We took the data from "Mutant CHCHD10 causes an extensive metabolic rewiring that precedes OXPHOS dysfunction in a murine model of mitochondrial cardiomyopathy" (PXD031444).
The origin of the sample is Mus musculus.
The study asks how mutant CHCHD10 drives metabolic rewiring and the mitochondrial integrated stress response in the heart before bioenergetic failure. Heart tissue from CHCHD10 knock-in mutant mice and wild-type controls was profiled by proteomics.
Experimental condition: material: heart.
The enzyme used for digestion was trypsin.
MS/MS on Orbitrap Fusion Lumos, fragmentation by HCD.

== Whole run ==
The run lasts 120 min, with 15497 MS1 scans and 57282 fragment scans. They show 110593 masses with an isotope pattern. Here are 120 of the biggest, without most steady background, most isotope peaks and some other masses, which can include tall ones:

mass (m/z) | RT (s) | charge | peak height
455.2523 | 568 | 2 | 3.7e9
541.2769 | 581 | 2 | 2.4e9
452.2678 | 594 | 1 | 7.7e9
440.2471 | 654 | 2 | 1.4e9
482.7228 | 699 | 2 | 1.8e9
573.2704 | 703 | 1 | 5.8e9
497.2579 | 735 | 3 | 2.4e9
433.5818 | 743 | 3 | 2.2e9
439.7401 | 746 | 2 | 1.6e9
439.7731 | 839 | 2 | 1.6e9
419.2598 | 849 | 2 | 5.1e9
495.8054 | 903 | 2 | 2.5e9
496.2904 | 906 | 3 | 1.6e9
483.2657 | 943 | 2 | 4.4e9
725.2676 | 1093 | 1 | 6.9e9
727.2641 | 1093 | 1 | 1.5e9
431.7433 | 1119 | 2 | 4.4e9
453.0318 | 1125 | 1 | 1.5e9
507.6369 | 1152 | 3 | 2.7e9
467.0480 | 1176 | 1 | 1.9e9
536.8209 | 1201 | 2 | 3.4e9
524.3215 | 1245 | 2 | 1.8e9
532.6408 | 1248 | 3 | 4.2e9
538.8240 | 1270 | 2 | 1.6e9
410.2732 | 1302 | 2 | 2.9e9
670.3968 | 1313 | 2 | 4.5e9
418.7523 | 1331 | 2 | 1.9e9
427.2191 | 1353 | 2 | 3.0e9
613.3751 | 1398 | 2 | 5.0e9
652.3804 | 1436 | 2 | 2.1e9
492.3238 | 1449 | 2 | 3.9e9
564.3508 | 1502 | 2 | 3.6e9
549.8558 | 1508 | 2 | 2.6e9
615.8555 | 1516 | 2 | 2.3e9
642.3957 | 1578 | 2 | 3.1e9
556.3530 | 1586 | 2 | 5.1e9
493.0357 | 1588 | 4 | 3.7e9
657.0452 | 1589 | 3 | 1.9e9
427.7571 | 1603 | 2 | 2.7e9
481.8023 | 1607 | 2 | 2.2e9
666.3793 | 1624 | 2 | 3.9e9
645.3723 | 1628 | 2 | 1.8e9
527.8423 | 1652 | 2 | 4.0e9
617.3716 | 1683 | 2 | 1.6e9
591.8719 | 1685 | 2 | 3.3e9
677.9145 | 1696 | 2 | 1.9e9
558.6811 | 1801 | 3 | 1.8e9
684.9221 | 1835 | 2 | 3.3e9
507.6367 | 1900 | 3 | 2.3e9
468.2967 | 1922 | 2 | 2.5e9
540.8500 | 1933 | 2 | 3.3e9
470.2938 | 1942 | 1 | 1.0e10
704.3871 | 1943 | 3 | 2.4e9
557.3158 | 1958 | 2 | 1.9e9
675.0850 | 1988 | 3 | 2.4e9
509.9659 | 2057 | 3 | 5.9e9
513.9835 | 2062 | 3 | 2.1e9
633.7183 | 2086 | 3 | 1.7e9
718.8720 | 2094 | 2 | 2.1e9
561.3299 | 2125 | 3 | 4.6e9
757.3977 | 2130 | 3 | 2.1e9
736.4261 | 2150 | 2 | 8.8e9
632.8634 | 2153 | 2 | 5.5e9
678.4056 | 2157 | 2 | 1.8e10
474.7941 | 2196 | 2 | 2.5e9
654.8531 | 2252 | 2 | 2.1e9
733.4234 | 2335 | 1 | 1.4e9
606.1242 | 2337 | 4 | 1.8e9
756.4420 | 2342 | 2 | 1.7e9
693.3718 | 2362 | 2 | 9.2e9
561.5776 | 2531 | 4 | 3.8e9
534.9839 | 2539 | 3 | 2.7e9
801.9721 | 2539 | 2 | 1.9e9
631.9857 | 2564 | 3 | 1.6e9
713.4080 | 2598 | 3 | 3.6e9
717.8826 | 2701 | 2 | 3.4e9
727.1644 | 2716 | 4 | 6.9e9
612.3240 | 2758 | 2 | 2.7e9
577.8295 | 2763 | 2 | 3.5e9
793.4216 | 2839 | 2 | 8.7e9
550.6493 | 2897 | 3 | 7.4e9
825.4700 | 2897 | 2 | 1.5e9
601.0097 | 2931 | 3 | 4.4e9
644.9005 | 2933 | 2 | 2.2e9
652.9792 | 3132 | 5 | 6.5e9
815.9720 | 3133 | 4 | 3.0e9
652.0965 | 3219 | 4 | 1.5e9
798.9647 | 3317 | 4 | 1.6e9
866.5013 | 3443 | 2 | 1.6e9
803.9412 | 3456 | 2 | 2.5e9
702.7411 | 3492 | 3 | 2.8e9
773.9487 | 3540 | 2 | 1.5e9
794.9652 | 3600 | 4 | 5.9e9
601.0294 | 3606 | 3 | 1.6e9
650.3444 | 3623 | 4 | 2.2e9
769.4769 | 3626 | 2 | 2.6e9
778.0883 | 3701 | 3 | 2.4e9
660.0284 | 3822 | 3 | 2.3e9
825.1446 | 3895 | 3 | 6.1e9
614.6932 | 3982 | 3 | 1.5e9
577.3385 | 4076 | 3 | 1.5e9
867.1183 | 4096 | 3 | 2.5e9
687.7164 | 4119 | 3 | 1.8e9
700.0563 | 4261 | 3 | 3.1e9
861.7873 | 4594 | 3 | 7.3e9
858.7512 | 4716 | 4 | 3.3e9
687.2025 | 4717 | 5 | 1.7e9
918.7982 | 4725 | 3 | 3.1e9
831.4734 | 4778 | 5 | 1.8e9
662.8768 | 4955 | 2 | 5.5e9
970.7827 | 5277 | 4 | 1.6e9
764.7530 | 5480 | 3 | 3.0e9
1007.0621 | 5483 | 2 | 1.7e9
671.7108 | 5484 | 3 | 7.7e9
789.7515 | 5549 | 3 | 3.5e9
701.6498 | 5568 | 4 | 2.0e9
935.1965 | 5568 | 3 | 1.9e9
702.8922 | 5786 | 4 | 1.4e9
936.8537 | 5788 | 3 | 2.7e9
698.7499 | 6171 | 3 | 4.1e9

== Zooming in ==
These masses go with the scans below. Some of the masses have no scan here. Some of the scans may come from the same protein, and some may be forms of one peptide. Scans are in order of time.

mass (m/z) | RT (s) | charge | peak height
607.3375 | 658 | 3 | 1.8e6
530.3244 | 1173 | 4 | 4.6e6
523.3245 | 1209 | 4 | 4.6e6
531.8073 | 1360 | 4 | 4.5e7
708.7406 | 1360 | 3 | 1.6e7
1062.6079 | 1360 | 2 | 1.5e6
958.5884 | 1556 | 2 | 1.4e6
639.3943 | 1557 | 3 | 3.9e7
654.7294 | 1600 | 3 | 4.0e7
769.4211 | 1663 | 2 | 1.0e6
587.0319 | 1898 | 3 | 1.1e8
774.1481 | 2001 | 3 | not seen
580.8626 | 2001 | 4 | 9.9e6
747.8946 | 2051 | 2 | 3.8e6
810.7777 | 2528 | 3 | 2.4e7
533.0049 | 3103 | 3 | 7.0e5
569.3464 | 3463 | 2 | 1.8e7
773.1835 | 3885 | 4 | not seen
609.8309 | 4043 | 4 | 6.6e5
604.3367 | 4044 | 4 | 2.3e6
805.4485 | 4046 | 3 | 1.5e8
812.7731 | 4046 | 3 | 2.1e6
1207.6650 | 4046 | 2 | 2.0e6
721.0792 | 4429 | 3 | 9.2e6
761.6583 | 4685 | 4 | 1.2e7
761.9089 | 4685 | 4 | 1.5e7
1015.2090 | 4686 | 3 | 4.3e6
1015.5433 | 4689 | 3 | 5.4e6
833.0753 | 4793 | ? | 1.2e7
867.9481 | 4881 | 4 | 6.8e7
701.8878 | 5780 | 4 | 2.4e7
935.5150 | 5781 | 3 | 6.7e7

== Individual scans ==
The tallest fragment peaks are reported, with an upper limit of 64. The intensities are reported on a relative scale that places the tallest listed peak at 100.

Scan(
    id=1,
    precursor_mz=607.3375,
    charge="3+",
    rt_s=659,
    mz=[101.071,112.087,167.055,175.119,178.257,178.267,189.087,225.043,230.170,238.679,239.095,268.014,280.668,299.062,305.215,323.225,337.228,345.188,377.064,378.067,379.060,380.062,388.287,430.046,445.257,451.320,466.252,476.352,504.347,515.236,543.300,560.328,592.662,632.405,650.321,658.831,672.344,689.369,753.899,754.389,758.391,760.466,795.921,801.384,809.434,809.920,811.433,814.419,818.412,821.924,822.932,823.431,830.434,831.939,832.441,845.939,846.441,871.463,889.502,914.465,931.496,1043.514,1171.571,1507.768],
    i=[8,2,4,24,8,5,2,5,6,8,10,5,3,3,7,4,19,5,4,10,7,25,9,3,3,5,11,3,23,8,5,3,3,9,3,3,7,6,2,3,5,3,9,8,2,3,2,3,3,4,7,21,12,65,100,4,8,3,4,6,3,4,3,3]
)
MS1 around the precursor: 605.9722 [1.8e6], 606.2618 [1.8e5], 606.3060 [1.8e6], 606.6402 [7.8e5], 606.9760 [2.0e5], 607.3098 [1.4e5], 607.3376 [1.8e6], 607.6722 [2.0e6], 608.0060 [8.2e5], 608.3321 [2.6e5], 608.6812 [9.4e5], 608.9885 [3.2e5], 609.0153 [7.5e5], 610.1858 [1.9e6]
Annotation:
* 175.119 = y1+
* 560.328 = y4+
* 280.668 = y4++
* 689.369 = y5+
* 345.188 = y5++
* 818.412 = y6+
* 931.496 = y7+
* 466.252 = y7++
* 658.831 = y10++
* 504.347 = b2+
* 632.405 = b3+
* 760.466 = b4+
* 889.502 = b5+
* 445.257 = b5++
* 543.300 = y4-NH3+
* 672.344 = y5-NH3+
* 801.384 = y6-NH3+
* 914.465 = y7-NH3+
* 1043.514 = y8-NH3+
* 1171.571 = y9-NH3+
* 650.321 = y10-NH3++
* 476.352 = a2+
* 101.071 = imm(Q)
* 112.087 = imm(R-NH3)
* 305.215 = cleaved tag
Rank 1: K(tmtpro)AQQELEEQTRR
Confidence: more likely than not
Alternative assignments: (tmtpro)-KAQQELEEQTRR (less likely)
Too few site-determining ions to place the modification firmly.
Protein: Moesin (Msn, P26041)

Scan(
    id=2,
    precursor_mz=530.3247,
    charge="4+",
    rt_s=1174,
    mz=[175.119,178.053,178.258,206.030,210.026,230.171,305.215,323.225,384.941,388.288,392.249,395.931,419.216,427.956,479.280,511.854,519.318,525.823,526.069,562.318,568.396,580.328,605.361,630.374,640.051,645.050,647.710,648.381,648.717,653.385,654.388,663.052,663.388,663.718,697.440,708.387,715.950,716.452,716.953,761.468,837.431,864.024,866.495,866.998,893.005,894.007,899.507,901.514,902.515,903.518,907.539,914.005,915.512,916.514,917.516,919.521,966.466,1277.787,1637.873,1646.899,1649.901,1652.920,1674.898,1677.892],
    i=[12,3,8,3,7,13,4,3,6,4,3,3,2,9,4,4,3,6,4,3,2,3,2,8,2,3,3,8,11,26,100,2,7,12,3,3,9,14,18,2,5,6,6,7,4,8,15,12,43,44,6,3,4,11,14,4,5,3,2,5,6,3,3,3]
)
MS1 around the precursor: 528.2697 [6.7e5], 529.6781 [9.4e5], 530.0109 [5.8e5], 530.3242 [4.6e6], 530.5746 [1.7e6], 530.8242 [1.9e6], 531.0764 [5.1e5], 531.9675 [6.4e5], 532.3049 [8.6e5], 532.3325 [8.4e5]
Annotation:
* 175.119 = y1+
* 384.941 = y4+++
* 427.956 = y5+++
* 864.024 = y9++
* 392.249 = b1+
* 479.280 = b2+
* 580.328 = b3+
* 708.387 = b4+
* 837.431 = b5+
* 966.466 = b6+
* 511.854 = y3-NH3++
* 568.396 = y4-NH3++
* 697.440 = y6-NH3++
* 761.468 = y7-NH3++
* 562.318 = b3-H2O+
* 525.823 = p-H2O++++
* 526.069 = p-NH3++++
* 305.215 = cleaved tag
Rank 1: (tmtpro)-SSTQEEIK(tmtpro)K(tmtpro)R
Confidence: almost certain
Alternative assignments: -
Protein: Cofilin-2 (Cfl2, P45591)

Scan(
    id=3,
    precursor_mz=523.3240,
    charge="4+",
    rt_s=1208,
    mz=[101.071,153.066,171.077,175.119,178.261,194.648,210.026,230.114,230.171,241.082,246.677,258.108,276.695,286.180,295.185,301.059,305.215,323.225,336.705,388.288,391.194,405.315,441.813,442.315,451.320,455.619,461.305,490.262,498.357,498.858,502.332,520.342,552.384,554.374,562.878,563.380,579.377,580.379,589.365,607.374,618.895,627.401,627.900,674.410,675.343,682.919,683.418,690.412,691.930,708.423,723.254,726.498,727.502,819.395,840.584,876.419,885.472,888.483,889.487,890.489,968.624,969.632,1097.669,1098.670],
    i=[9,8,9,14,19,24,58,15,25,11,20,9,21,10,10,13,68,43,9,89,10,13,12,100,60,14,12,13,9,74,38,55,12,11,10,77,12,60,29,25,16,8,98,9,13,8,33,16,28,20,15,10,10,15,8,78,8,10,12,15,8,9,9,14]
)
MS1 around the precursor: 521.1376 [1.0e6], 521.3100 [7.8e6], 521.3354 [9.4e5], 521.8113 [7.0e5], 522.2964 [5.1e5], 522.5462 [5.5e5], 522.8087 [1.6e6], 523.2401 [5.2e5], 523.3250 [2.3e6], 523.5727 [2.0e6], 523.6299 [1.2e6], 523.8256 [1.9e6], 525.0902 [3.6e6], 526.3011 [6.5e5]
Annotation:
* 451.320 = y1+
* 442.315 = y2++
* 498.858 = y3++
* 563.380 = y4++
* 627.900 = y5++
* 691.930 = y6++
* 520.342 = b2+
* 607.374 = b3+
* 708.423 = b4+
* 554.374 = y4-H2O++
* 618.895 = y5-H2O++
* 682.919 = y6-H2O++
* 683.418 = y6-NH3++
* 502.332 = b2-H2O+
* 589.365 = b3-H2O+
* 295.185 = b3-H2O++
* 690.412 = b4-H2O+
* 405.315 = a1+
* 579.377 = a3+
* 230.114 = internal-TQ
* 258.108 = internal-QE
* 101.071 = imm(Q)
* 305.215 = cleaved tag
Rank 1: K(tmtpro)SSTQEEIK(tmtpro)K(tmtpro)
Confidence: almost certain
Alternative assignments: -
Protein: Cofilin-2 (Cfl2, P45591)

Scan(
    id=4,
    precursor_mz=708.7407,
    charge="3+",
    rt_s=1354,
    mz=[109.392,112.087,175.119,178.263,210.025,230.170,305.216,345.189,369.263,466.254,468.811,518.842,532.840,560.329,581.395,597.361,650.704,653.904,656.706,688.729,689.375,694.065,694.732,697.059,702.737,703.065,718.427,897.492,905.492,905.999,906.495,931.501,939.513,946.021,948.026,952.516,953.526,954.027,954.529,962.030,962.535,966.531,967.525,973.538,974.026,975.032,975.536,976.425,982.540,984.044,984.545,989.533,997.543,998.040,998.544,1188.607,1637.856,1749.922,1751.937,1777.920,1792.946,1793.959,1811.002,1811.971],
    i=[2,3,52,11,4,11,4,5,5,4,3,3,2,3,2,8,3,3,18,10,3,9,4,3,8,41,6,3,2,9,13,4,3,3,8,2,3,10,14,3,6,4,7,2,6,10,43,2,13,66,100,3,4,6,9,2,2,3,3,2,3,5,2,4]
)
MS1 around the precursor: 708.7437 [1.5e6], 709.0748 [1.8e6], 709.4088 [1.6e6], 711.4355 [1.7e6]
Annotation:
* 175.119 = y1+
* 560.329 = y4+
* 689.375 = y5+
* 345.189 = y5++
* 931.501 = y7+
* 466.254 = y7++
* 1188.607 = y9+
* 369.263 = b1++
* 468.811 = b3++
* 532.840 = b4++
* 597.361 = b5++
* 653.904 = b6++
* 718.427 = b7++
* 897.492 = b10++
* 975.536 = b11++
* 966.531 = b11-H2O++
* 702.737 = p-H2O+++
* 703.065 = p-NH3+++
* 112.087 = imm(R-NH3)
* 305.216 = cleaved tag
Rank 1: (tmtpro)-K(tmtpro)AQQELEEQTRR
Confidence: almost certain
Alternative assignments: -
Protein: Moesin (Msn, P26041)

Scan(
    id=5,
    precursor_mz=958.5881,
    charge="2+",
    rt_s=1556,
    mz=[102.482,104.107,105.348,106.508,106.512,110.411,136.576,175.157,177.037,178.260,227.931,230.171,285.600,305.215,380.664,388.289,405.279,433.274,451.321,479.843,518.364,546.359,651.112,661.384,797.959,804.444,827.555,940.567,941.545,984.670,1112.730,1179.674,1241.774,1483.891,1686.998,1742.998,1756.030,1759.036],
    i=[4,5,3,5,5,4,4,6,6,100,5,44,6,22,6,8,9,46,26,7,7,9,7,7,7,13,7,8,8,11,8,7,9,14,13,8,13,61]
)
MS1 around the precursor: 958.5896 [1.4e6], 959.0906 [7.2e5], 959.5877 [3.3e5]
Annotation:
* 451.321 = y1+
* 984.670 = y3+
* 1112.730 = y4+
* 1241.774 = y5+
* 1483.891 = y7+
* 433.274 = b1+
* 546.359 = b2+
* 804.444 = b4+
* 405.279 = a1+
* 518.364 = a2+
* 305.215 = cleaved tag
Rank 1: (tmtpro)-QIEEQTK(tmtpro)K(tmtpro)
Confidence: almost certain
Alternative assignments: -
Protein: Moesin (Msn, P26041)

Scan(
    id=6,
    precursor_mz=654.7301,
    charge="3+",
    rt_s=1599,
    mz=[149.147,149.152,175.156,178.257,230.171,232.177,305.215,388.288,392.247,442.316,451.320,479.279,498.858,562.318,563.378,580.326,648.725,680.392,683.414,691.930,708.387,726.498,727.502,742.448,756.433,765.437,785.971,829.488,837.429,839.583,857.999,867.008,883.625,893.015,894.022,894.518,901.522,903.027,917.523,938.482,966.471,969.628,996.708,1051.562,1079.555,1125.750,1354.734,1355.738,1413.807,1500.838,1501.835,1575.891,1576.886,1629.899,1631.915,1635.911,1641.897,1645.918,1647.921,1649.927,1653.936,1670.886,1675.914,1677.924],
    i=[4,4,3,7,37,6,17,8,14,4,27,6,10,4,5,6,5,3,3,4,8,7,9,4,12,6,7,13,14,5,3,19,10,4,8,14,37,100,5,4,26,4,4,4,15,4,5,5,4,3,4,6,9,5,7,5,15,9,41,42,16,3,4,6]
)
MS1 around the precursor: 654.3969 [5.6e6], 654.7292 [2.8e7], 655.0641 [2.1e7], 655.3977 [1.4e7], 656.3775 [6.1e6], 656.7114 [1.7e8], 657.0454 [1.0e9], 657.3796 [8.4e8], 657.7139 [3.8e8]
Relative to scan 3, this peptide measures about 128.10 Da lighter. The peaks in common include that scan's y1+, y2++, y3++, y4++ and y6++. Shifted by that mass: that scan's b2+ to 392.247 (b1+ here), b3+ to 479.279 (b2+ here), b4+ to 580.326 (b3+ here).
Annotation:
* 451.320 = y1+
* 883.625 = y2+
* 442.316 = y2++
* 996.708 = y3+
* 498.858 = y3++
* 1125.750 = y4+
* 563.378 = y4++
* 691.930 = y6++
* 742.448 = y7++
* 785.971 = y8++
* 392.247 = b1+
* 479.279 = b2+
* 580.326 = b3+
* 708.387 = b4+
* 837.429 = b5+
* 966.471 = b6+
* 1079.555 = b7+
* 756.433 = b8++
* 683.414 = y6-NH3++
* 562.318 = b3-H2O+
* 680.392 = a4+
* 938.482 = a6+
* 1051.562 = a7+
* 648.725 = p-H2O+++
* 305.215 = cleaved tag
Rank 1: (tmtpro)-SSTQEEIK(tmtpro)K(tmtpro)
Confidence: almost certain
Alternative assignments: -
Protein: Cofilin-2 (Cfl2, P45591)

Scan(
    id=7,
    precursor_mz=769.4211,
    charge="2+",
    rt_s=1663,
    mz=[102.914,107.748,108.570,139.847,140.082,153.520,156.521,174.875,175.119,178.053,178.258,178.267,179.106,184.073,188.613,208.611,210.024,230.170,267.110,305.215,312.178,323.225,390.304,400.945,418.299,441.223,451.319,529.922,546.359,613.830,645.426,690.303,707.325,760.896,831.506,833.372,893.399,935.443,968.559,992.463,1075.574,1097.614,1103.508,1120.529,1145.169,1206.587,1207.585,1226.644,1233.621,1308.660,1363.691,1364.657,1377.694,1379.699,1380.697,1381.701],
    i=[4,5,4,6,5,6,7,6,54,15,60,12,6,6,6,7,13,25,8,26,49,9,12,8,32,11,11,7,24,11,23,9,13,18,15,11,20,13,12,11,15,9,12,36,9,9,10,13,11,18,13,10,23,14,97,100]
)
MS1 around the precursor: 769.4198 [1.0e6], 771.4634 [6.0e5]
Annotation:
* 175.119 = y1+
* 312.178 = y2+
* 441.223 = y3+
* 707.325 = y5+
* 893.399 = y6+
* 992.463 = y7+
* 1120.529 = y8+
* 418.299 = b1+
* 546.359 = b2+
* 645.426 = b3+
* 831.506 = b4+
* 968.559 = b5+
* 1097.614 = b6+
* 1226.644 = b7+
* 613.830 = b7++
* 1363.691 = b8+
* 690.303 = y5-NH3+
* 1103.508 = y8-NH3+
* 390.304 = a1+
* 760.896 = p-NH3++
* 305.215 = cleaved tag
Rank 1: (tmtpro)-IQVWHEEHR
Confidence: highly likely
Alternative assignments: -
Protein: Moesin (Msn, P26041)

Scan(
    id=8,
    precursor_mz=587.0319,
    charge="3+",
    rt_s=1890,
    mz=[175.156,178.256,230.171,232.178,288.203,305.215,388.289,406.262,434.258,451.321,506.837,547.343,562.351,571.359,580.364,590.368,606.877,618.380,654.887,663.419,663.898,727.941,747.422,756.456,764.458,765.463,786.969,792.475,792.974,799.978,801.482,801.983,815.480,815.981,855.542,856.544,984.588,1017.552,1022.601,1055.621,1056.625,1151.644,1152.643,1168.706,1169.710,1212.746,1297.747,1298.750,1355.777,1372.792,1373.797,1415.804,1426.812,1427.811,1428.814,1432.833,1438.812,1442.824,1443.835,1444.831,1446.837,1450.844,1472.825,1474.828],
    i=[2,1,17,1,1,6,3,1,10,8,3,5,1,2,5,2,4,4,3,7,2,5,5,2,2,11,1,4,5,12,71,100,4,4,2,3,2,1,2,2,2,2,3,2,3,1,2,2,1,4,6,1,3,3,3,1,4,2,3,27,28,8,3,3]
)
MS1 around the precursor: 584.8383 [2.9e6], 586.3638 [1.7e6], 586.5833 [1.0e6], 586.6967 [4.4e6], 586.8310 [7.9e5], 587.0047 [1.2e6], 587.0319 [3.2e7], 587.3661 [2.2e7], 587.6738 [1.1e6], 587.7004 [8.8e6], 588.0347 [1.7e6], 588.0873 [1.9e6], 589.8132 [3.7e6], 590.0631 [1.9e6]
Annotation:
* 451.321 = y1+
* 580.364 = y2+
* 506.837 = y3++
* 571.359 = y4++
* 1212.746 = y5+
* 606.877 = y5++
* 663.419 = y6++
* 434.258 = b1+
* 547.343 = b2+
* 618.380 = b3+
* 747.422 = b4+
* 590.368 = b5++
* 654.887 = b6++
* 562.351 = y2-H2O+
* 406.262 = a1+
* 305.215 = cleaved tag
Rank 1: (tmtpro)-ELAEK(tmtpro)EK(tmtpro)
Confidence: about even
Alternative assignments: (tmtpro)-EIAEK(tmtpro)EK(tmtpro) (about even)
I/L variants: identical fragment masses.
Protein: Moesin (Msn, P26041) (or a close relative)

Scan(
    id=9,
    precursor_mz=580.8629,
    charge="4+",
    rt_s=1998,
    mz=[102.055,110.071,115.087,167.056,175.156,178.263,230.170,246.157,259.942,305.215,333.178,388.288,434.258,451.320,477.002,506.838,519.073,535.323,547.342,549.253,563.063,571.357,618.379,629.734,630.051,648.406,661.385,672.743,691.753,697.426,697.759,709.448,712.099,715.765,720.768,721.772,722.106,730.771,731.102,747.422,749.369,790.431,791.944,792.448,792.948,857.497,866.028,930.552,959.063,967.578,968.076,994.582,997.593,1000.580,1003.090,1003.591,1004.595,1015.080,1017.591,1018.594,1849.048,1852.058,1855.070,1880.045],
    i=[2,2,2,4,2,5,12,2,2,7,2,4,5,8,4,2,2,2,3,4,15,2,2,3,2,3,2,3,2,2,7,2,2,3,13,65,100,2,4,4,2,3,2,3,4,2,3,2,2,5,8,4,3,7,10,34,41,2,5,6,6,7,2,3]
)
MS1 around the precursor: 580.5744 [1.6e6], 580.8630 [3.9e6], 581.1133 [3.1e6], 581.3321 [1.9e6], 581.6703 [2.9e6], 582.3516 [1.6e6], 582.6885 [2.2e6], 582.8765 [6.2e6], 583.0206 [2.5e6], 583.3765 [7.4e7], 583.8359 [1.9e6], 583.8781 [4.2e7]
Annotation:
* 451.320 = y1+
* 506.838 = y3++
* 571.357 = y4++
* 629.734 = y8+++
* 434.258 = b1+
* 547.342 = b2+
* 618.379 = b3+
* 747.422 = b4+
* 102.055 = imm(E)
* 305.215 = cleaved tag
Rank 1: (tmtpro)-ELAEK(tmtpro)EK(tmtpro)EK(tmtpro)
Confidence: highly likely
Alternative assignments: -
Protein: Moesin (Msn, P26041)

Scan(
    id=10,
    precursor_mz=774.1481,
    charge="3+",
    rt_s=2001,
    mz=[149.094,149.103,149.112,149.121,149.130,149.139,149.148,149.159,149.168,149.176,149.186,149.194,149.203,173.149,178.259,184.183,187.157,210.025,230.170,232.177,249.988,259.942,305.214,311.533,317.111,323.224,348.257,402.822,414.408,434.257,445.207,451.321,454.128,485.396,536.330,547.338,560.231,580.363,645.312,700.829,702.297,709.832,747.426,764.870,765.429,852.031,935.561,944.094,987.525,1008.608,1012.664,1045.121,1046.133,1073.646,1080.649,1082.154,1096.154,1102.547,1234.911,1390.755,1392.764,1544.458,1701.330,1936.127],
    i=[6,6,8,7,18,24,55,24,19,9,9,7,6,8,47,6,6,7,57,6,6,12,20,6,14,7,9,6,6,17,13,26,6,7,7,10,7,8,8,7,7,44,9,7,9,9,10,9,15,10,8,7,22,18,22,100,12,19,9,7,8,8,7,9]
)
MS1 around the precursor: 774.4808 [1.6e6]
The same neutral mass as scan 9, in a different charge state and at about the same time. The peaks in common include that scan's b1+, b2+, b4+ and y1+.
Annotation:
* 451.321 = y1+
* 580.363 = y2+
* 1012.664 = y3+
* 852.031 = y6++
* 944.094 = y8++
* 434.257 = b1+
* 547.338 = b2+
* 747.426 = b4+
* 935.561 = b8++
* 305.214 = cleaved tag
Rank 1: (tmtpro)-ELAEK(tmtpro)EK(tmtpro)EK(tmtpro)
Confidence: highly likely
Alternative assignments: -
Protein: Moesin (Msn, P26041)

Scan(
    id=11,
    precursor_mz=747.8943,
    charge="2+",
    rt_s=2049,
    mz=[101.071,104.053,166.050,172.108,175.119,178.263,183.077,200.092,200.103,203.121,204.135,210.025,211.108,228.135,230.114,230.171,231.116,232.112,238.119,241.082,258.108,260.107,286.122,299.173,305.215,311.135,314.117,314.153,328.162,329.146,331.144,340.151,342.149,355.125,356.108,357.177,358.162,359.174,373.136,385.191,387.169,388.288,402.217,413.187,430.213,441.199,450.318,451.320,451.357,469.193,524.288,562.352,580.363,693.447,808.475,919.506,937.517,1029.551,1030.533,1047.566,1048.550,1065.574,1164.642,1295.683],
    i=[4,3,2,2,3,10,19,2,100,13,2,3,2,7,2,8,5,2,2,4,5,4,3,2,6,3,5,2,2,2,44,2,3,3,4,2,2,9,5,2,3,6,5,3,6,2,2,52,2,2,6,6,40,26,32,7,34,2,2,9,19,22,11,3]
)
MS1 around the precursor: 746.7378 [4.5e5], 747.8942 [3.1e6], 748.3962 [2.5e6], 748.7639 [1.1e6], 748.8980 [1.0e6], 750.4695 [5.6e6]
Annotation:
* 451.320 = y1+
* 580.363 = y2+
* 693.447 = y3+
* 808.475 = y4+
* 937.517 = y5+
* 1065.574 = y6+
* 1164.642 = y7+
* 1295.683 = y8+
* 200.103 = b2+
* 331.144 = b3+
* 430.213 = b4+
* 562.352 = y2-H2O+
* 919.506 = y5-H2O+
* 1047.566 = y6-H2O+
* 1048.550 = y6-NH3+
* 524.288 = y6-H2O++
* 183.077 = b2-NH3+
* 314.117 = b3-NH3+
* 413.187 = b4-NH3+
* 172.108 = a2+
* 402.217 = a4+
* 203.121 = internal-MV-CO
* 228.135 = internal-VQ
* 230.114 = internal-QE-CO
* 231.116 = internal-MV
* 232.112 = internal-QM-CO
* 258.108 = internal-QE
* 260.107 = internal-QM
* 340.151 = internal-EDL-H2O
* 355.125 = internal-QED-H2O
* 357.177 = internal-VQE
* 358.162 = internal-EDL
* 359.174 = internal-QMV
* 373.136 = internal-QED
* 101.071 = imm(Q)
* 104.053 = imm(M)
* 305.215 = cleaved tag
Rank 1: AQMVQEDLEK(tmtpro)
Confidence: almost certain
Alternative assignments: -
Protein: Moesin (Msn, P26041)

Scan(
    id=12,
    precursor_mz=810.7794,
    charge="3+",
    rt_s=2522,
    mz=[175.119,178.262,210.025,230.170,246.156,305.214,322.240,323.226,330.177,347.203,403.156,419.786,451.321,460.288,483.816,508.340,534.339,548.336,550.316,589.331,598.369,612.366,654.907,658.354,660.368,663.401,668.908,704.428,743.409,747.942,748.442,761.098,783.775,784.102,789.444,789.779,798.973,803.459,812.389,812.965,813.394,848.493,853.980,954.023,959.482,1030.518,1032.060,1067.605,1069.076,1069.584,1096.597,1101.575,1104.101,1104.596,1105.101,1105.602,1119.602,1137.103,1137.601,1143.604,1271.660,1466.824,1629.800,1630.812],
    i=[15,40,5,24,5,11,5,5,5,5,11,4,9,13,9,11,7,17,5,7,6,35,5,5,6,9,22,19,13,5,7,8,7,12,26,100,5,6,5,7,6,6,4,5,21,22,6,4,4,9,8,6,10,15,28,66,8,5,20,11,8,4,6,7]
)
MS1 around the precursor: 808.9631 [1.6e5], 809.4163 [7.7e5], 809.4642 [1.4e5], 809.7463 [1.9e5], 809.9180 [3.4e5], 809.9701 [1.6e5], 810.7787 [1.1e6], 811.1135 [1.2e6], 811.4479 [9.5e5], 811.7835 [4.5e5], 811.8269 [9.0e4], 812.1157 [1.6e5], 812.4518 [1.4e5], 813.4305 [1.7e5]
Annotation:
* 175.119 = y1+
* 246.156 = y2+
* 347.203 = y3+
* 460.288 = y4+
* 589.331 = y5+
* 660.368 = y6+
* 419.786 = b2++
* 483.816 = b3++
* 548.336 = b4++
* 612.366 = b5++
* 668.908 = b6++
* 704.428 = b7++
* 747.942 = b8++
* 330.177 = y3-NH3+
* 743.409 = y7-CH4SO+
* 959.482 = y9-CH4SO+
* 1030.518 = y10-CH4SO+
* 1143.604 = y11-CH4SO+
* 1271.660 = y12-CH4SO+
* 1629.800 = y15-CH4SO+
* 803.459 = b9-H2O++
* 1119.602 = b15-H2O++
* 789.444 = p-CH4SO+++
* 305.214 = cleaved tag
* 748.442 = b8++ isotope
* 1630.812 = y15-CH4SO+ isotope
Rank 1: (tmtpro)-K(tmtpro)TQEQLASEM(ox)AELTAR
Confidence: almost certain
Alternative assignments: -
Protein: Moesin (Msn, P26041)

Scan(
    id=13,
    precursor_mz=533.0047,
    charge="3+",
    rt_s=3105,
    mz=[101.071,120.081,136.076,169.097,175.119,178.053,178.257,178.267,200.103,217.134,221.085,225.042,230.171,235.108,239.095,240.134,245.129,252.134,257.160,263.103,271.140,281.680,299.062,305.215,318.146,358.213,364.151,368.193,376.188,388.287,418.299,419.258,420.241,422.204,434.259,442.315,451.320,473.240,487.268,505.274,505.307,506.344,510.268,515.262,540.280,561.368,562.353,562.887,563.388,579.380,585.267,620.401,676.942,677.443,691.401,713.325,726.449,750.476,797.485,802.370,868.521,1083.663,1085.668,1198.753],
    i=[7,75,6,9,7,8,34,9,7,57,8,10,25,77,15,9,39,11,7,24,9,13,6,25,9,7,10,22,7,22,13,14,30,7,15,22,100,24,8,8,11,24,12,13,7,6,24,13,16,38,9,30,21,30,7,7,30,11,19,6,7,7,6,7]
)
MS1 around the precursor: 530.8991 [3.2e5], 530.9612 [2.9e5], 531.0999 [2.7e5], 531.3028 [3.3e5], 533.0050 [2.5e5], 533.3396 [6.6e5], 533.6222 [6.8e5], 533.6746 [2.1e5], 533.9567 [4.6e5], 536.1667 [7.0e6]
Annotation:
* 451.320 = y1+
* 442.315 = y2++
* 506.344 = y3++
* 562.887 = y4++
* 620.401 = y5++
* 676.942 = y6++
* 750.476 = y7++
* 245.129 = b2+
* 358.213 = b3+
* 473.240 = b4+
* 217.134 = a2+
* 376.188 = internal-FLD
* 101.071 = imm(Q)
* 120.081 = imm(F)
* 305.215 = cleaved tag
* 563.388 = y4++ isotope
* 677.443 = y6++ isotope
Rank 1: PFLDIQK(tmtpro)K(tmtpro)
Confidence: almost certain
Alternative assignments: -
Protein: NADH dehydrogenase [ubiquinone] iron-sulfur protein 5 (Ndufs5, Q99LY9)

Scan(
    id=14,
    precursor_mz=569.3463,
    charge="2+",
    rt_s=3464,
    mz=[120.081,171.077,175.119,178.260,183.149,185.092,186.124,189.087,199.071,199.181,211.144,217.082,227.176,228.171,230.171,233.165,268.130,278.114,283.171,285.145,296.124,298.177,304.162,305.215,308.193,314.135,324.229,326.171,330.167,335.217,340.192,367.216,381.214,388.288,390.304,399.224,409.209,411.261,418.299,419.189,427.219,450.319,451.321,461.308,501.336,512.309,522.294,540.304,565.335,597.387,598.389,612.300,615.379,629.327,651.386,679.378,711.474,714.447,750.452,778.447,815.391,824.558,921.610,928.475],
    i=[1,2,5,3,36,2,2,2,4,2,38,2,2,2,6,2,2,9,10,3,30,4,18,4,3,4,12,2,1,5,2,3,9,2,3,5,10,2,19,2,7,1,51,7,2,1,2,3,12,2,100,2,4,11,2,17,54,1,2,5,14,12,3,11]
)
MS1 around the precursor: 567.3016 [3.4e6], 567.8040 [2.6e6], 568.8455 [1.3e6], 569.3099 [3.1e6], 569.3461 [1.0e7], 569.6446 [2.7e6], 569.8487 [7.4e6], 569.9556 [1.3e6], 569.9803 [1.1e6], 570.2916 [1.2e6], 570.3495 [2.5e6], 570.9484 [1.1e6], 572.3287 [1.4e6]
Annotation:
* 451.321 = y1+
* 598.389 = y2+
* 711.474 = y3+
* 824.558 = y4+
* 921.610 = y5+
* 461.308 = y5++
* 217.082 = b2+
* 314.135 = b3+
* 427.219 = b4+
* 540.304 = b5+
* 199.071 = b2-H2O+
* 296.124 = b3-H2O+
* 409.209 = b4-H2O+
* 522.294 = b5-H2O+
* 189.087 = a2+
* 399.224 = a4+
* 512.309 = a5+
* 183.149 = internal-PL-CO
* 185.092 = internal-SP
* 199.181 = internal-LL-CO
* 211.144 = internal-PL
* 227.176 = internal-LL
* 298.177 = internal-SPL
* 324.229 = internal-PLL
* 411.261 = internal-SPLL
* 120.081 = imm(F)
* 305.215 = cleaved tag
Rank 1: ESPLLFK(tmtpro)
Confidence: almost certain
Alternative assignments: -
Protein: Moesin (Msn, P26041)

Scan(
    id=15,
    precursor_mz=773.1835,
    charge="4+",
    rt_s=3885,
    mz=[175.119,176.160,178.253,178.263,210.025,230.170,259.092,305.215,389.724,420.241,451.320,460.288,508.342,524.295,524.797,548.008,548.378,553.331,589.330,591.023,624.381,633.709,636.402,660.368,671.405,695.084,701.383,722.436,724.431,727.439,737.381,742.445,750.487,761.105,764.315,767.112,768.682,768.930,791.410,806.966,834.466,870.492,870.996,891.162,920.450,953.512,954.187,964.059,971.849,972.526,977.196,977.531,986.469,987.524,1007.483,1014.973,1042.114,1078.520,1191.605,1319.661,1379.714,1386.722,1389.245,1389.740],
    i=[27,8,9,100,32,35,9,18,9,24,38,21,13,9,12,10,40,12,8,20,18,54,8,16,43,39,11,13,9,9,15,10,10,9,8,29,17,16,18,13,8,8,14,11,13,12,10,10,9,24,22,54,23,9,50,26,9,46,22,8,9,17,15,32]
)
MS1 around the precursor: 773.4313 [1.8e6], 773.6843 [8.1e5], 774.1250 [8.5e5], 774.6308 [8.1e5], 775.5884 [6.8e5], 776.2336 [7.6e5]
Relative to scan 12, this peptide measures about 659.39 Da heavier. The peaks in common include scan 12's y1+, y4+, y5+ and y6+.
Annotation:
* 175.119 = y1+
* 460.288 = y4+
* 589.330 = y5+
* 660.368 = y6+
* 791.410 = y7+
* 920.450 = y8+
* 1007.483 = y9+
* 1078.520 = y10+
* 1191.605 = y11+
* 1319.661 = y12+
* 420.241 = b1+
* 548.008 = b6+++
* 591.023 = b7+++
* 633.709 = b8+++
* 671.405 = b9+++
* 1042.114 = b10++
* 695.084 = b10+++
* 767.112 = b12+++
* 834.466 = b14+++
* 768.682 = p-H2O++++
* 768.930 = p-NH3++++
* 305.215 = cleaved tag
Rank 1: (tmtpro)-DQK(tmtpro)K(tmtpro)TQEQLASEMAELTAR
Confidence: almost certain
Alternative assignments: -
Protein: Moesin (Msn, P26041)

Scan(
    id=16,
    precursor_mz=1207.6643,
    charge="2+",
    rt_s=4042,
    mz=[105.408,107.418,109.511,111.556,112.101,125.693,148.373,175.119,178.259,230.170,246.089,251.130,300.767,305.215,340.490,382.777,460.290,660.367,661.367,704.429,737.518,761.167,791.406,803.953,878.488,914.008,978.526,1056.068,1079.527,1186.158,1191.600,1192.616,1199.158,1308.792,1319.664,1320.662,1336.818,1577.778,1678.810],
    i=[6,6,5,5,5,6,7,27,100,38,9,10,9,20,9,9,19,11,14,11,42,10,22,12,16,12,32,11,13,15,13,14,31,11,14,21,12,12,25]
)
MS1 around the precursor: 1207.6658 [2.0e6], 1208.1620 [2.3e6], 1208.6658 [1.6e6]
Against scan 12, this peptide measures about 16.00 Da lighter. Recurring here: scan 12's y1+, y4+ and y6+.
Annotation:
* 175.119 = y1+
* 460.290 = y4+
* 660.367 = y6+
* 791.406 = y7+
* 1191.600 = y11+
* 1319.664 = y12+
* 737.518 = b1+
* 1336.818 = b6+
* 803.953 = b9-NH3++
* 1199.158 = p-NH3++
* 305.215 = cleaved tag
* 1320.662 = y12+ isotope
Rank 1: (tmtpro)-K(tmtpro)TQEQLASEMAELTAR
Confidence: almost certain
Alternative assignments: -
Protein: Moesin (Msn, P26041)

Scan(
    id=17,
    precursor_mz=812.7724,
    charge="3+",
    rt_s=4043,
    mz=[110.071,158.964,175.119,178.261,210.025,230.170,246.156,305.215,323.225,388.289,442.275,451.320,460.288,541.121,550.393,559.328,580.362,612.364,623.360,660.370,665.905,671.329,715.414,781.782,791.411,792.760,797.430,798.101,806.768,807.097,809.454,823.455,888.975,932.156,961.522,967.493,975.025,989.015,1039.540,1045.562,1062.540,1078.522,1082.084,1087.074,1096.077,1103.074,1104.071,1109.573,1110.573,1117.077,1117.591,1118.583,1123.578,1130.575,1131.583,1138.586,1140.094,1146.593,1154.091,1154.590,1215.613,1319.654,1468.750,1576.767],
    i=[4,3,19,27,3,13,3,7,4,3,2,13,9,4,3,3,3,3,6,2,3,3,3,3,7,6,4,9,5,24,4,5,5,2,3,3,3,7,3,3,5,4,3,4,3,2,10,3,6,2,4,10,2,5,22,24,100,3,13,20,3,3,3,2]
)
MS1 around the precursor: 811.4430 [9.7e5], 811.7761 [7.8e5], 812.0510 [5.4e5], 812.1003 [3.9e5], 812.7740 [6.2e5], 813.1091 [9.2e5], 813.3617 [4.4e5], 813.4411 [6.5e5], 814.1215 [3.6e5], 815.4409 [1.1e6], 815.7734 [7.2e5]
Against scan 16, the neutral mass is about 21.98 Da heavier. Shared peaks include that scan's y1+, y4+, y6+, y7+ and y12+.
Annotation:
* 175.119 = y1+
* 246.156 = y2+
* 460.288 = y4+
* 660.370 = y6+
* 791.411 = y7+
* 1078.522 = y10+
* 1319.654 = y12+
* 559.328 = b4++
* 623.360 = b5++
* 715.414 = b7++
* 823.455 = b9++
* 888.975 = b10++
* 989.015 = b12++
* 1045.562 = b13++
* 1096.077 = b14++
* 442.275 = y4-H2O+
* 1087.074 = b14-H2O++
* 806.768 = p-H2O+++
* 807.097 = p-NH3+++
* 305.215 = cleaved tag
Rank 1: (tmtpro)-K(tmtpro)TQEQLASEMAELTAR with a sodium ion in place of a proton (+21.982 Da); the site is not settled
Confidence: highly likely
Alternative assignments: -
Protein: Moesin (Msn, P26041)

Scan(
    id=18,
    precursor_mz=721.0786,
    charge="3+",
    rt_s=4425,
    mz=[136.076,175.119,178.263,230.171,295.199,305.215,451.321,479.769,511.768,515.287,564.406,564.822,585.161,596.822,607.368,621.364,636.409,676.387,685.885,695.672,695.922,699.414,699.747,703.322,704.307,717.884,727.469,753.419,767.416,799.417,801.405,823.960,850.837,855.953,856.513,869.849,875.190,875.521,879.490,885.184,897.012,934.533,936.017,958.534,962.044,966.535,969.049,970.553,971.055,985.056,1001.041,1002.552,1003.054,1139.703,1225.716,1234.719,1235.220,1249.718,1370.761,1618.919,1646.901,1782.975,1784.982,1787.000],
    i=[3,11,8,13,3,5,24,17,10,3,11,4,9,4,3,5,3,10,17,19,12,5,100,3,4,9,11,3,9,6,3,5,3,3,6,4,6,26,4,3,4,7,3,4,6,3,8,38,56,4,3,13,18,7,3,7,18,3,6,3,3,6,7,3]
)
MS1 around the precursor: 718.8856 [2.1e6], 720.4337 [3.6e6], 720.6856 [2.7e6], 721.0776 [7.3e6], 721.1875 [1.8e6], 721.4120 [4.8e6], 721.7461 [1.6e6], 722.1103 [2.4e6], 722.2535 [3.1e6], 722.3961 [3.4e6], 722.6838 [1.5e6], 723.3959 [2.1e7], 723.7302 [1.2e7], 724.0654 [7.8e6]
Annotation:
* 451.321 = y1+
* 564.406 = y2+
* 727.469 = y3+
* 856.513 = y4+
* 1139.703 = y7+
* 511.768 = b6++
* 596.822 = b8++
* 717.884 = b10++
* 799.417 = b11++
* 855.953 = b12++
* 1782.975 = y12-NH3+
* 958.534 = b6-CH4SO+
* 1370.761 = b10-CH4SO+
* 1646.901 = b12-CH4SO+
* 699.747 = p-CH4SO+++
* 136.076 = imm(Y)
* 305.215 = cleaved tag
Rank 1: (tmtpro)-GM(ox)LREDAVLEYLK(tmtpro)
Confidence: almost certain
Alternative assignments: -
Protein: Moesin (Msn, P26041)

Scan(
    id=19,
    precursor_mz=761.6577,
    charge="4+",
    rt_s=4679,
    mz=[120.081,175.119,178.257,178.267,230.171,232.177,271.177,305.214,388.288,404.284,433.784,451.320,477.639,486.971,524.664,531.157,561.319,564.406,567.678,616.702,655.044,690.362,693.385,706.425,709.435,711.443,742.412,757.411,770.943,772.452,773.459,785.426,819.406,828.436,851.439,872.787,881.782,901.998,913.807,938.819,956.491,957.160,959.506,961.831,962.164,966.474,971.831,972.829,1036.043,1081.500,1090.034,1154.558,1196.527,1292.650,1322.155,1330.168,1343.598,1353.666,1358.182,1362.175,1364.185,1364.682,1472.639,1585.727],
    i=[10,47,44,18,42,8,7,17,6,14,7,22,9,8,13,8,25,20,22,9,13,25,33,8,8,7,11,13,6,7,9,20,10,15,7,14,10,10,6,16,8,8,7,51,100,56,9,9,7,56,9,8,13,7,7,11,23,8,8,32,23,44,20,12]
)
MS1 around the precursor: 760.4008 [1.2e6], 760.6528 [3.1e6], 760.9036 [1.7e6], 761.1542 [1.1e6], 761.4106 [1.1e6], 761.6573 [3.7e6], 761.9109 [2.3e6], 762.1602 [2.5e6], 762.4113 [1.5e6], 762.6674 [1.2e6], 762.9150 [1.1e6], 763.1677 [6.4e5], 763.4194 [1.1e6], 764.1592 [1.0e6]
Annotation:
* 175.119 = y1+
* 561.319 = y4+
* 690.362 = y5+
* 819.406 = y6+
* 966.474 = y7+
* 1081.500 = y8+
* 1196.527 = y9+
* 1343.598 = y10+
* 1472.639 = y11+
* 1585.727 = y12+
* 433.784 = b2++
* 486.971 = b4+++
* 524.664 = b5+++
* 567.678 = b6+++
* 616.702 = b7+++
* 655.044 = b8+++
* 693.385 = b9+++
* 742.412 = b10+++
* 785.426 = b11+++
* 828.436 = b12+++
* 881.782 = b13+++
* 271.177 = y2-NH3+
* 706.425 = internal-C(cam)K(tmtpro)I
* 120.081 = imm(F)
* 305.214 = cleaved tag
Rank 1: (tmtpro)-K(tmtpro)EC(cam)K(tmtpro)IEFDDFEEC(cam)LLR
Confidence: almost certain
Alternative assignments: -
Protein: NADH dehydrogenase [ubiquinone] iron-sulfur protein 5 (Ndufs5, Q99LY9)

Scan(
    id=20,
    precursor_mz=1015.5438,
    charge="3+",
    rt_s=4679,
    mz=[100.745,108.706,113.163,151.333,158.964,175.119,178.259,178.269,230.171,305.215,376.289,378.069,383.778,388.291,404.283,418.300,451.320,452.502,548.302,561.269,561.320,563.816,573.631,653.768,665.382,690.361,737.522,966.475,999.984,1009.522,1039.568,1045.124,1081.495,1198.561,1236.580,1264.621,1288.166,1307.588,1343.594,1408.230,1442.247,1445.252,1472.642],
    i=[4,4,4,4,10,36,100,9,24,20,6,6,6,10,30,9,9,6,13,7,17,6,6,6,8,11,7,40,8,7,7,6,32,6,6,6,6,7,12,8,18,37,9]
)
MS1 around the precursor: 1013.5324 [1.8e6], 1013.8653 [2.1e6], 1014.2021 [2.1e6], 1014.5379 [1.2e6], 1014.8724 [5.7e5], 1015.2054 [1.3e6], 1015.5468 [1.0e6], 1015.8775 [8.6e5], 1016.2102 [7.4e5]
Annotation:
* 175.119 = y1+
* 561.320 = y4+
* 690.361 = y5+
* 966.475 = y7+
* 1081.495 = y8+
* 1343.594 = y10+
* 1472.642 = y11+
* 1009.522 = y13++
* 737.522 = b1+
* 1039.568 = b9++
* 305.215 = cleaved tag
Rank 1: (tmtpro)-K(tmtpro)EC(cam)K(tmtpro)IEFDDFEEC(cam)LLR picked at isotope +1
Confidence: almost certain
Alternative assignments: -
Protein: NADH dehydrogenase [ubiquinone] iron-sulfur protein 5 (Ndufs5, Q99LY9)

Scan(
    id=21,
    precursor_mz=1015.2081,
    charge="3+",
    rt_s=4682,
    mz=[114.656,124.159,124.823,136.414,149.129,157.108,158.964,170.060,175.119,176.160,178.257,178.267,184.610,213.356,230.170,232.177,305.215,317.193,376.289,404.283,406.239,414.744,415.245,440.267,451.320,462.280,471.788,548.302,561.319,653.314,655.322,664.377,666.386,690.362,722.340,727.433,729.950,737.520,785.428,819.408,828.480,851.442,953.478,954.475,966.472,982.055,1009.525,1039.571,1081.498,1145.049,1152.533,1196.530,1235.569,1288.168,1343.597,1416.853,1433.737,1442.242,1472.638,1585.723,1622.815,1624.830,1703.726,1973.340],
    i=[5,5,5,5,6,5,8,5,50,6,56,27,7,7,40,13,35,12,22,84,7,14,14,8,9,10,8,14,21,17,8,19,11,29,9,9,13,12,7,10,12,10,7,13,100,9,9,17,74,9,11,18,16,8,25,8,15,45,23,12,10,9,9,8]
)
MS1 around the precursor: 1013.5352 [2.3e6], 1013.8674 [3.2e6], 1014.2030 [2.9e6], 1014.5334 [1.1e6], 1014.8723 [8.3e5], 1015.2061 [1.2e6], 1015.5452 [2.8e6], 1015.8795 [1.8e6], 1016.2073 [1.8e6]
The same neutral mass as scan 19, at another charge and at about the same time. Recurring here: scan 19's y5+, y6+, y7+, y8+, y9+, y10+, y11+ and y12+.
Annotation:
* 175.119 = y1+
* 561.319 = y4+
* 690.362 = y5+
* 819.408 = y6+
* 966.472 = y7+
* 1081.498 = y8+
* 1196.530 = y9+
* 1343.597 = y10+
* 1472.638 = y11+
* 1585.723 = y12+
* 1009.525 = y13++
* 737.520 = b1+
* 729.950 = b4++
* 982.055 = b8++
* 1039.571 = b9++
* 157.108 = y1-H2O+
* 1145.049 = y15-H2O++
* 305.215 = cleaved tag
Rank 1: (tmtpro)-K(tmtpro)EC(cam)K(tmtpro)IEFDDFEEC(cam)LLR
Confidence: almost certain
Alternative assignments: -
Protein: NADH dehydrogenase [ubiquinone] iron-sulfur protein 5 (Ndufs5, Q99LY9)

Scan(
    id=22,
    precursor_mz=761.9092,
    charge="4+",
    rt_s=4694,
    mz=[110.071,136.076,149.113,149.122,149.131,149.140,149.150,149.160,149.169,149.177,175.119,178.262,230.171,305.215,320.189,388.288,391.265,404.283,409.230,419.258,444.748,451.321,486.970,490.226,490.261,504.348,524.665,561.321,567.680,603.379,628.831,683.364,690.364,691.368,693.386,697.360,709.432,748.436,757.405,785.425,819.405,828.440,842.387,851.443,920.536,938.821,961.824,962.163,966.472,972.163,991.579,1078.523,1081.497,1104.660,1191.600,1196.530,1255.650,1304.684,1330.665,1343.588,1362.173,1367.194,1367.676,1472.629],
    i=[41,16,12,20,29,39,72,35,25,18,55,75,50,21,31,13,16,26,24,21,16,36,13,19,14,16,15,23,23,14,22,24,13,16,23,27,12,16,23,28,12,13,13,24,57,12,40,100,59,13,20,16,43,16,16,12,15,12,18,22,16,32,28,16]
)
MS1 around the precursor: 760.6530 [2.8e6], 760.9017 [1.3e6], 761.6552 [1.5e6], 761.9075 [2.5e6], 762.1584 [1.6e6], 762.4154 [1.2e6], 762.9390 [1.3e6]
Annotation:
* 175.119 = y1+
* 561.321 = y4+
* 690.364 = y5+
* 819.405 = y6+
* 966.472 = y7+
* 1081.497 = y8+
* 1196.530 = y9+
* 1343.588 = y10+
* 1472.629 = y11+
* 486.970 = b4+++
* 524.665 = b5+++
* 567.680 = b6+++
* 693.386 = b9+++
* 785.425 = b11+++
* 828.440 = b12+++
* 757.405 = p-NH3++++
* 305.215 = cleaved tag
* 691.368 = y5+ isotope
Rank 1: (tmtpro)-K(tmtpro)EC(cam)K(tmtpro)IEFDDFEEC(cam)LLR picked at isotope +1
Confidence: almost certain
Alternative assignments: -
Protein: NADH dehydrogenase [ubiquinone] iron-sulfur protein 5 (Ndufs5, Q99LY9)

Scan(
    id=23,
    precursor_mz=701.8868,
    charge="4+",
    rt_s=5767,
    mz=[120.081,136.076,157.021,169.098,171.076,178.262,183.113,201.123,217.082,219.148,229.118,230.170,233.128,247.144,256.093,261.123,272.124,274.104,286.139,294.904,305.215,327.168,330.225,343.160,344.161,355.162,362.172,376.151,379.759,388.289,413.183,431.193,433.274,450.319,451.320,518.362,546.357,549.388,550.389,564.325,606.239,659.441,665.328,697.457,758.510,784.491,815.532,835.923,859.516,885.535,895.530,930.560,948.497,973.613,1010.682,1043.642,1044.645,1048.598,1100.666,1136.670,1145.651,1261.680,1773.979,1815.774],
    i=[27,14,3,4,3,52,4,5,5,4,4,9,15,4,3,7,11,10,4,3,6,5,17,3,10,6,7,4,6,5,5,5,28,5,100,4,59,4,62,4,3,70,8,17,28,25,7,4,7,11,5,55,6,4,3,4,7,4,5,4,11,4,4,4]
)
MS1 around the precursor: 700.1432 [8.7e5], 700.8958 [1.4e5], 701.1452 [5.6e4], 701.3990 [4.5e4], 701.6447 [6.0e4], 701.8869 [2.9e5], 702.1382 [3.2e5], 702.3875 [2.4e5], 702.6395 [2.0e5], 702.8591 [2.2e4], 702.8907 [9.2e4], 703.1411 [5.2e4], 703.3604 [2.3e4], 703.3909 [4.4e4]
Annotation:
* 451.320 = y1+
* 550.389 = y2+
* 697.457 = y3+
* 784.491 = y4+
* 885.535 = y5+
* 1048.598 = y6+
* 1145.651 = y7+
* 433.274 = b1+
* 546.357 = b2+
* 659.441 = b3+
* 758.510 = b4+
* 815.532 = b5+
* 930.560 = b6+
* 1043.642 = b7+
* 1100.666 = b8+
* 564.325 = y7-H2O++
* 518.362 = a2+
* 183.113 = internal-TV-H2O
* 201.123 = internal-TV
* 217.082 = internal-DT
* 219.148 = internal-FV-CO
* 229.118 = internal-DI
* 233.128 = internal-PY-CO
* 247.144 = internal-FV
* 256.093 = internal-GDT-H2O
* 261.123 = internal-PY
* 272.124 = internal-VGD
* 274.104 = internal-GDT
* 286.139 = internal-GDI
* 343.160 = internal-GDIG
* 344.161 = internal-PYT-H2O
* 362.172 = internal-PYT
* 376.151 = internal-DPY
* 120.081 = imm(F)
* 136.076 = imm(Y)
* 305.215 = cleaved tag
Rank 1: (tmtpro)-QILVGDIGDTVEDPYTSFVK(tmtpro)
Confidence: almost certain
Alternative assignments: -
Protein: Cofilin-2 (Cfl2, P45591)

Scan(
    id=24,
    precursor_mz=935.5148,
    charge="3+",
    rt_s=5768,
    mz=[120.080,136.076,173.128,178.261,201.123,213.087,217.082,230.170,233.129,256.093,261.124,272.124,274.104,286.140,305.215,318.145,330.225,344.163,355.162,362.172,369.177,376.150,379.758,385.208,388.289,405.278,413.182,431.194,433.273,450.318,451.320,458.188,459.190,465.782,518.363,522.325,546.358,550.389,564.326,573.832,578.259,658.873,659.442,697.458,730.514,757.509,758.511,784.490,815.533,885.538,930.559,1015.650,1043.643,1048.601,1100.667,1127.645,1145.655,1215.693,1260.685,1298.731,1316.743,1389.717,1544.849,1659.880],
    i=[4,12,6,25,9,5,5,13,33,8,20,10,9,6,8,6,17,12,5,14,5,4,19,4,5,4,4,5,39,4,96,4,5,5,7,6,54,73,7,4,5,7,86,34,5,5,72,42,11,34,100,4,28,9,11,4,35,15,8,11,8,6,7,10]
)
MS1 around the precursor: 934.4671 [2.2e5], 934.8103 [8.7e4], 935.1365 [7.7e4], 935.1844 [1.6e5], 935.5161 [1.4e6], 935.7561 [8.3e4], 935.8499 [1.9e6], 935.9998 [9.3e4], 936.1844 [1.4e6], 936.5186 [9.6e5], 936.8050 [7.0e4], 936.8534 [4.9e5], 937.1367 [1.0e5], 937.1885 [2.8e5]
The same neutral mass as scan 23, in a different charge state and at about the same time. The peaks in common include scan 23's b8+, y1+, y2+, y3+, y4+, y5+, y6+ and y7+.
Annotation:
* 451.320 = y1+
* 550.389 = y2+
* 697.458 = y3+
* 784.490 = y4+
* 885.538 = y5+
* 1048.601 = y6+
* 1145.655 = y7+
* 1260.685 = y8+
* 1389.717 = y9+
* 433.273 = b1+
* 546.358 = b2+
* 659.442 = b3+
* 758.511 = b4+
* 815.533 = b5+
* 930.559 = b6+
* 1043.643 = b7+
* 1100.667 = b8+
* 1215.693 = b9+
* 1316.743 = b10+
* 1544.849 = b12+
* 1659.880 = b13+
* 1127.645 = y7-H2O+
* 564.326 = y7-H2O++
* 1298.731 = b10-H2O+
* 405.278 = a1+
* 518.363 = a2+
* 730.514 = a4+
* 1015.650 = a7+
* 173.128 = internal-TV-CO
* 201.123 = internal-TV
* 213.087 = internal-DP
* 217.082 = internal-DT
* 233.129 = internal-PY-CO
* 256.093 = internal-GDT-H2O
* 261.124 = internal-PY
* 272.124 = internal-VGD
* 274.104 = internal-GDT
* 286.140 = internal-GDI
* 344.163 = internal-PYT-H2O
* 362.172 = internal-PYT
* 376.150 = internal-DPY
* 385.208 = internal-LVGD
* 120.080 = imm(F)
* 136.076 = imm(Y)
* 305.215 = cleaved tag
Rank 1: (tmtpro)-QILVGDIGDTVEDPYTSFVK(tmtpro)
Confidence: almost certain
Alternative assignments: -
Protein: Cofilin-2 (Cfl2, P45591)

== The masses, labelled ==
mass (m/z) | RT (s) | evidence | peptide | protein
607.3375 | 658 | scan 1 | K(tmtpro)AQQELEEQTRR (site uncertain) | Msn
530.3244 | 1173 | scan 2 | (tmtpro)-SSTQEEIK(tmtpro)K(tmtpro)R | Cfl2
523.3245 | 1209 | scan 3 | K(tmtpro)SSTQEEIK(tmtpro)K(tmtpro) | Cfl2
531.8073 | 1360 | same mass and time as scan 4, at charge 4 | (tmtpro)-K(tmtpro)AQQELEEQTRR | Msn
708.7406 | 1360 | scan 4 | (tmtpro)-K(tmtpro)AQQELEEQTRR | Msn
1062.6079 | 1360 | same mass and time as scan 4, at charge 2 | (tmtpro)-K(tmtpro)AQQELEEQTRR | Msn
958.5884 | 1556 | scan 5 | (tmtpro)-QIEEQTK(tmtpro)K(tmtpro) | Msn
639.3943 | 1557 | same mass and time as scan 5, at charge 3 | (tmtpro)-QIEEQTK(tmtpro)K(tmtpro) | Msn
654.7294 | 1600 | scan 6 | (tmtpro)-SSTQEEIK(tmtpro)K(tmtpro) | Cfl2
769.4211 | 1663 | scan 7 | (tmtpro)-IQVWHEEHR | Msn
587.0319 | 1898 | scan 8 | (tmtpro)-ELAEK(tmtpro)EK(tmtpro) (I or L uncertain) | Msn (or a close relative)
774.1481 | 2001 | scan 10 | (tmtpro)-ELAEK(tmtpro)EK(tmtpro)EK(tmtpro) | Msn
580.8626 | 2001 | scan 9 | (tmtpro)-ELAEK(tmtpro)EK(tmtpro)EK(tmtpro) | Msn
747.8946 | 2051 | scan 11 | AQMVQEDLEK(tmtpro) | Msn
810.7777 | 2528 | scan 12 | (tmtpro)-K(tmtpro)TQEQLASEM(ox)AELTAR | Msn
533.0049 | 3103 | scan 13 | PFLDIQK(tmtpro)K(tmtpro) | Ndufs5
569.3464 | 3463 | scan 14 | ESPLLFK(tmtpro) | Msn
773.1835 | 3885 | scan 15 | (tmtpro)-DQK(tmtpro)K(tmtpro)TQEQLASEMAELTAR | Msn
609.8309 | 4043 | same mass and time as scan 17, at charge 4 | (tmtpro)-K(tmtpro)TQEQLASEMAELTAR with a sodium ion in place of a proton (+21.982 Da); the site is not settled | Msn
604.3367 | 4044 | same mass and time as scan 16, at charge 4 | (tmtpro)-K(tmtpro)TQEQLASEMAELTAR | Msn
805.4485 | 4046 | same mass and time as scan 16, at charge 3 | (tmtpro)-K(tmtpro)TQEQLASEMAELTAR | Msn
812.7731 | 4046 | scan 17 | (tmtpro)-K(tmtpro)TQEQLASEMAELTAR, carrying a sodium ion in place of a proton (+21.982 Da) at an undetermined site | Msn
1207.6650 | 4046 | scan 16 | (tmtpro)-K(tmtpro)TQEQLASEMAELTAR | Msn
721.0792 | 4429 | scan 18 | (tmtpro)-GM(ox)LREDAVLEYLK(tmtpro) | Msn
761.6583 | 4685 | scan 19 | (tmtpro)-K(tmtpro)EC(cam)K(tmtpro)IEFDDFEEC(cam)LLR | Ndufs5
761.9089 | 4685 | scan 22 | (tmtpro)-K(tmtpro)EC(cam)K(tmtpro)IEFDDFEEC(cam)LLR picked at isotope +1 | Ndufs5
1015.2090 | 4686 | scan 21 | (tmtpro)-K(tmtpro)EC(cam)K(tmtpro)IEFDDFEEC(cam)LLR | Ndufs5
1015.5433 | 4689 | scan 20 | (tmtpro)-K(tmtpro)EC(cam)K(tmtpro)IEFDDFEEC(cam)LLR picked at isotope +1 | Ndufs5
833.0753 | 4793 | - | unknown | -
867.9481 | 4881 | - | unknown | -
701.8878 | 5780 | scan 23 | (tmtpro)-QILVGDIGDTVEDPYTSFVK(tmtpro) | Cfl2
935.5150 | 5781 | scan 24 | (tmtpro)-QILVGDIGDTVEDPYTSFVK(tmtpro) | Cfl2

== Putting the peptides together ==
- Scans 1, 4, 5, 7, 8, 9, 10, 11, 12, 14, 15, 16, 17 and 18: 10 peptides of Moesin (Msn, P26041). These scans cover residues 73-79, 172-193, 331-339, 353-371, 409-427 and 449-458 of its 577 residues. 1 of the peptides could also come from a close relative.
- Scans 2, 3, 6, 23 and 24: 4 peptides of Cofilin-2 (Cfl2, P45591). These scans cover residues 22-32 and 54-73 of its 166 residues.
- Scans 13, 19, 20, 21 and 22: 2 peptides of NADH dehydrogenase [ubiquinone] iron-sulfur protein 5 (Ndufs5, Q99LY9). These scans cover residues 2-9 and 54-69 of its 106 residues.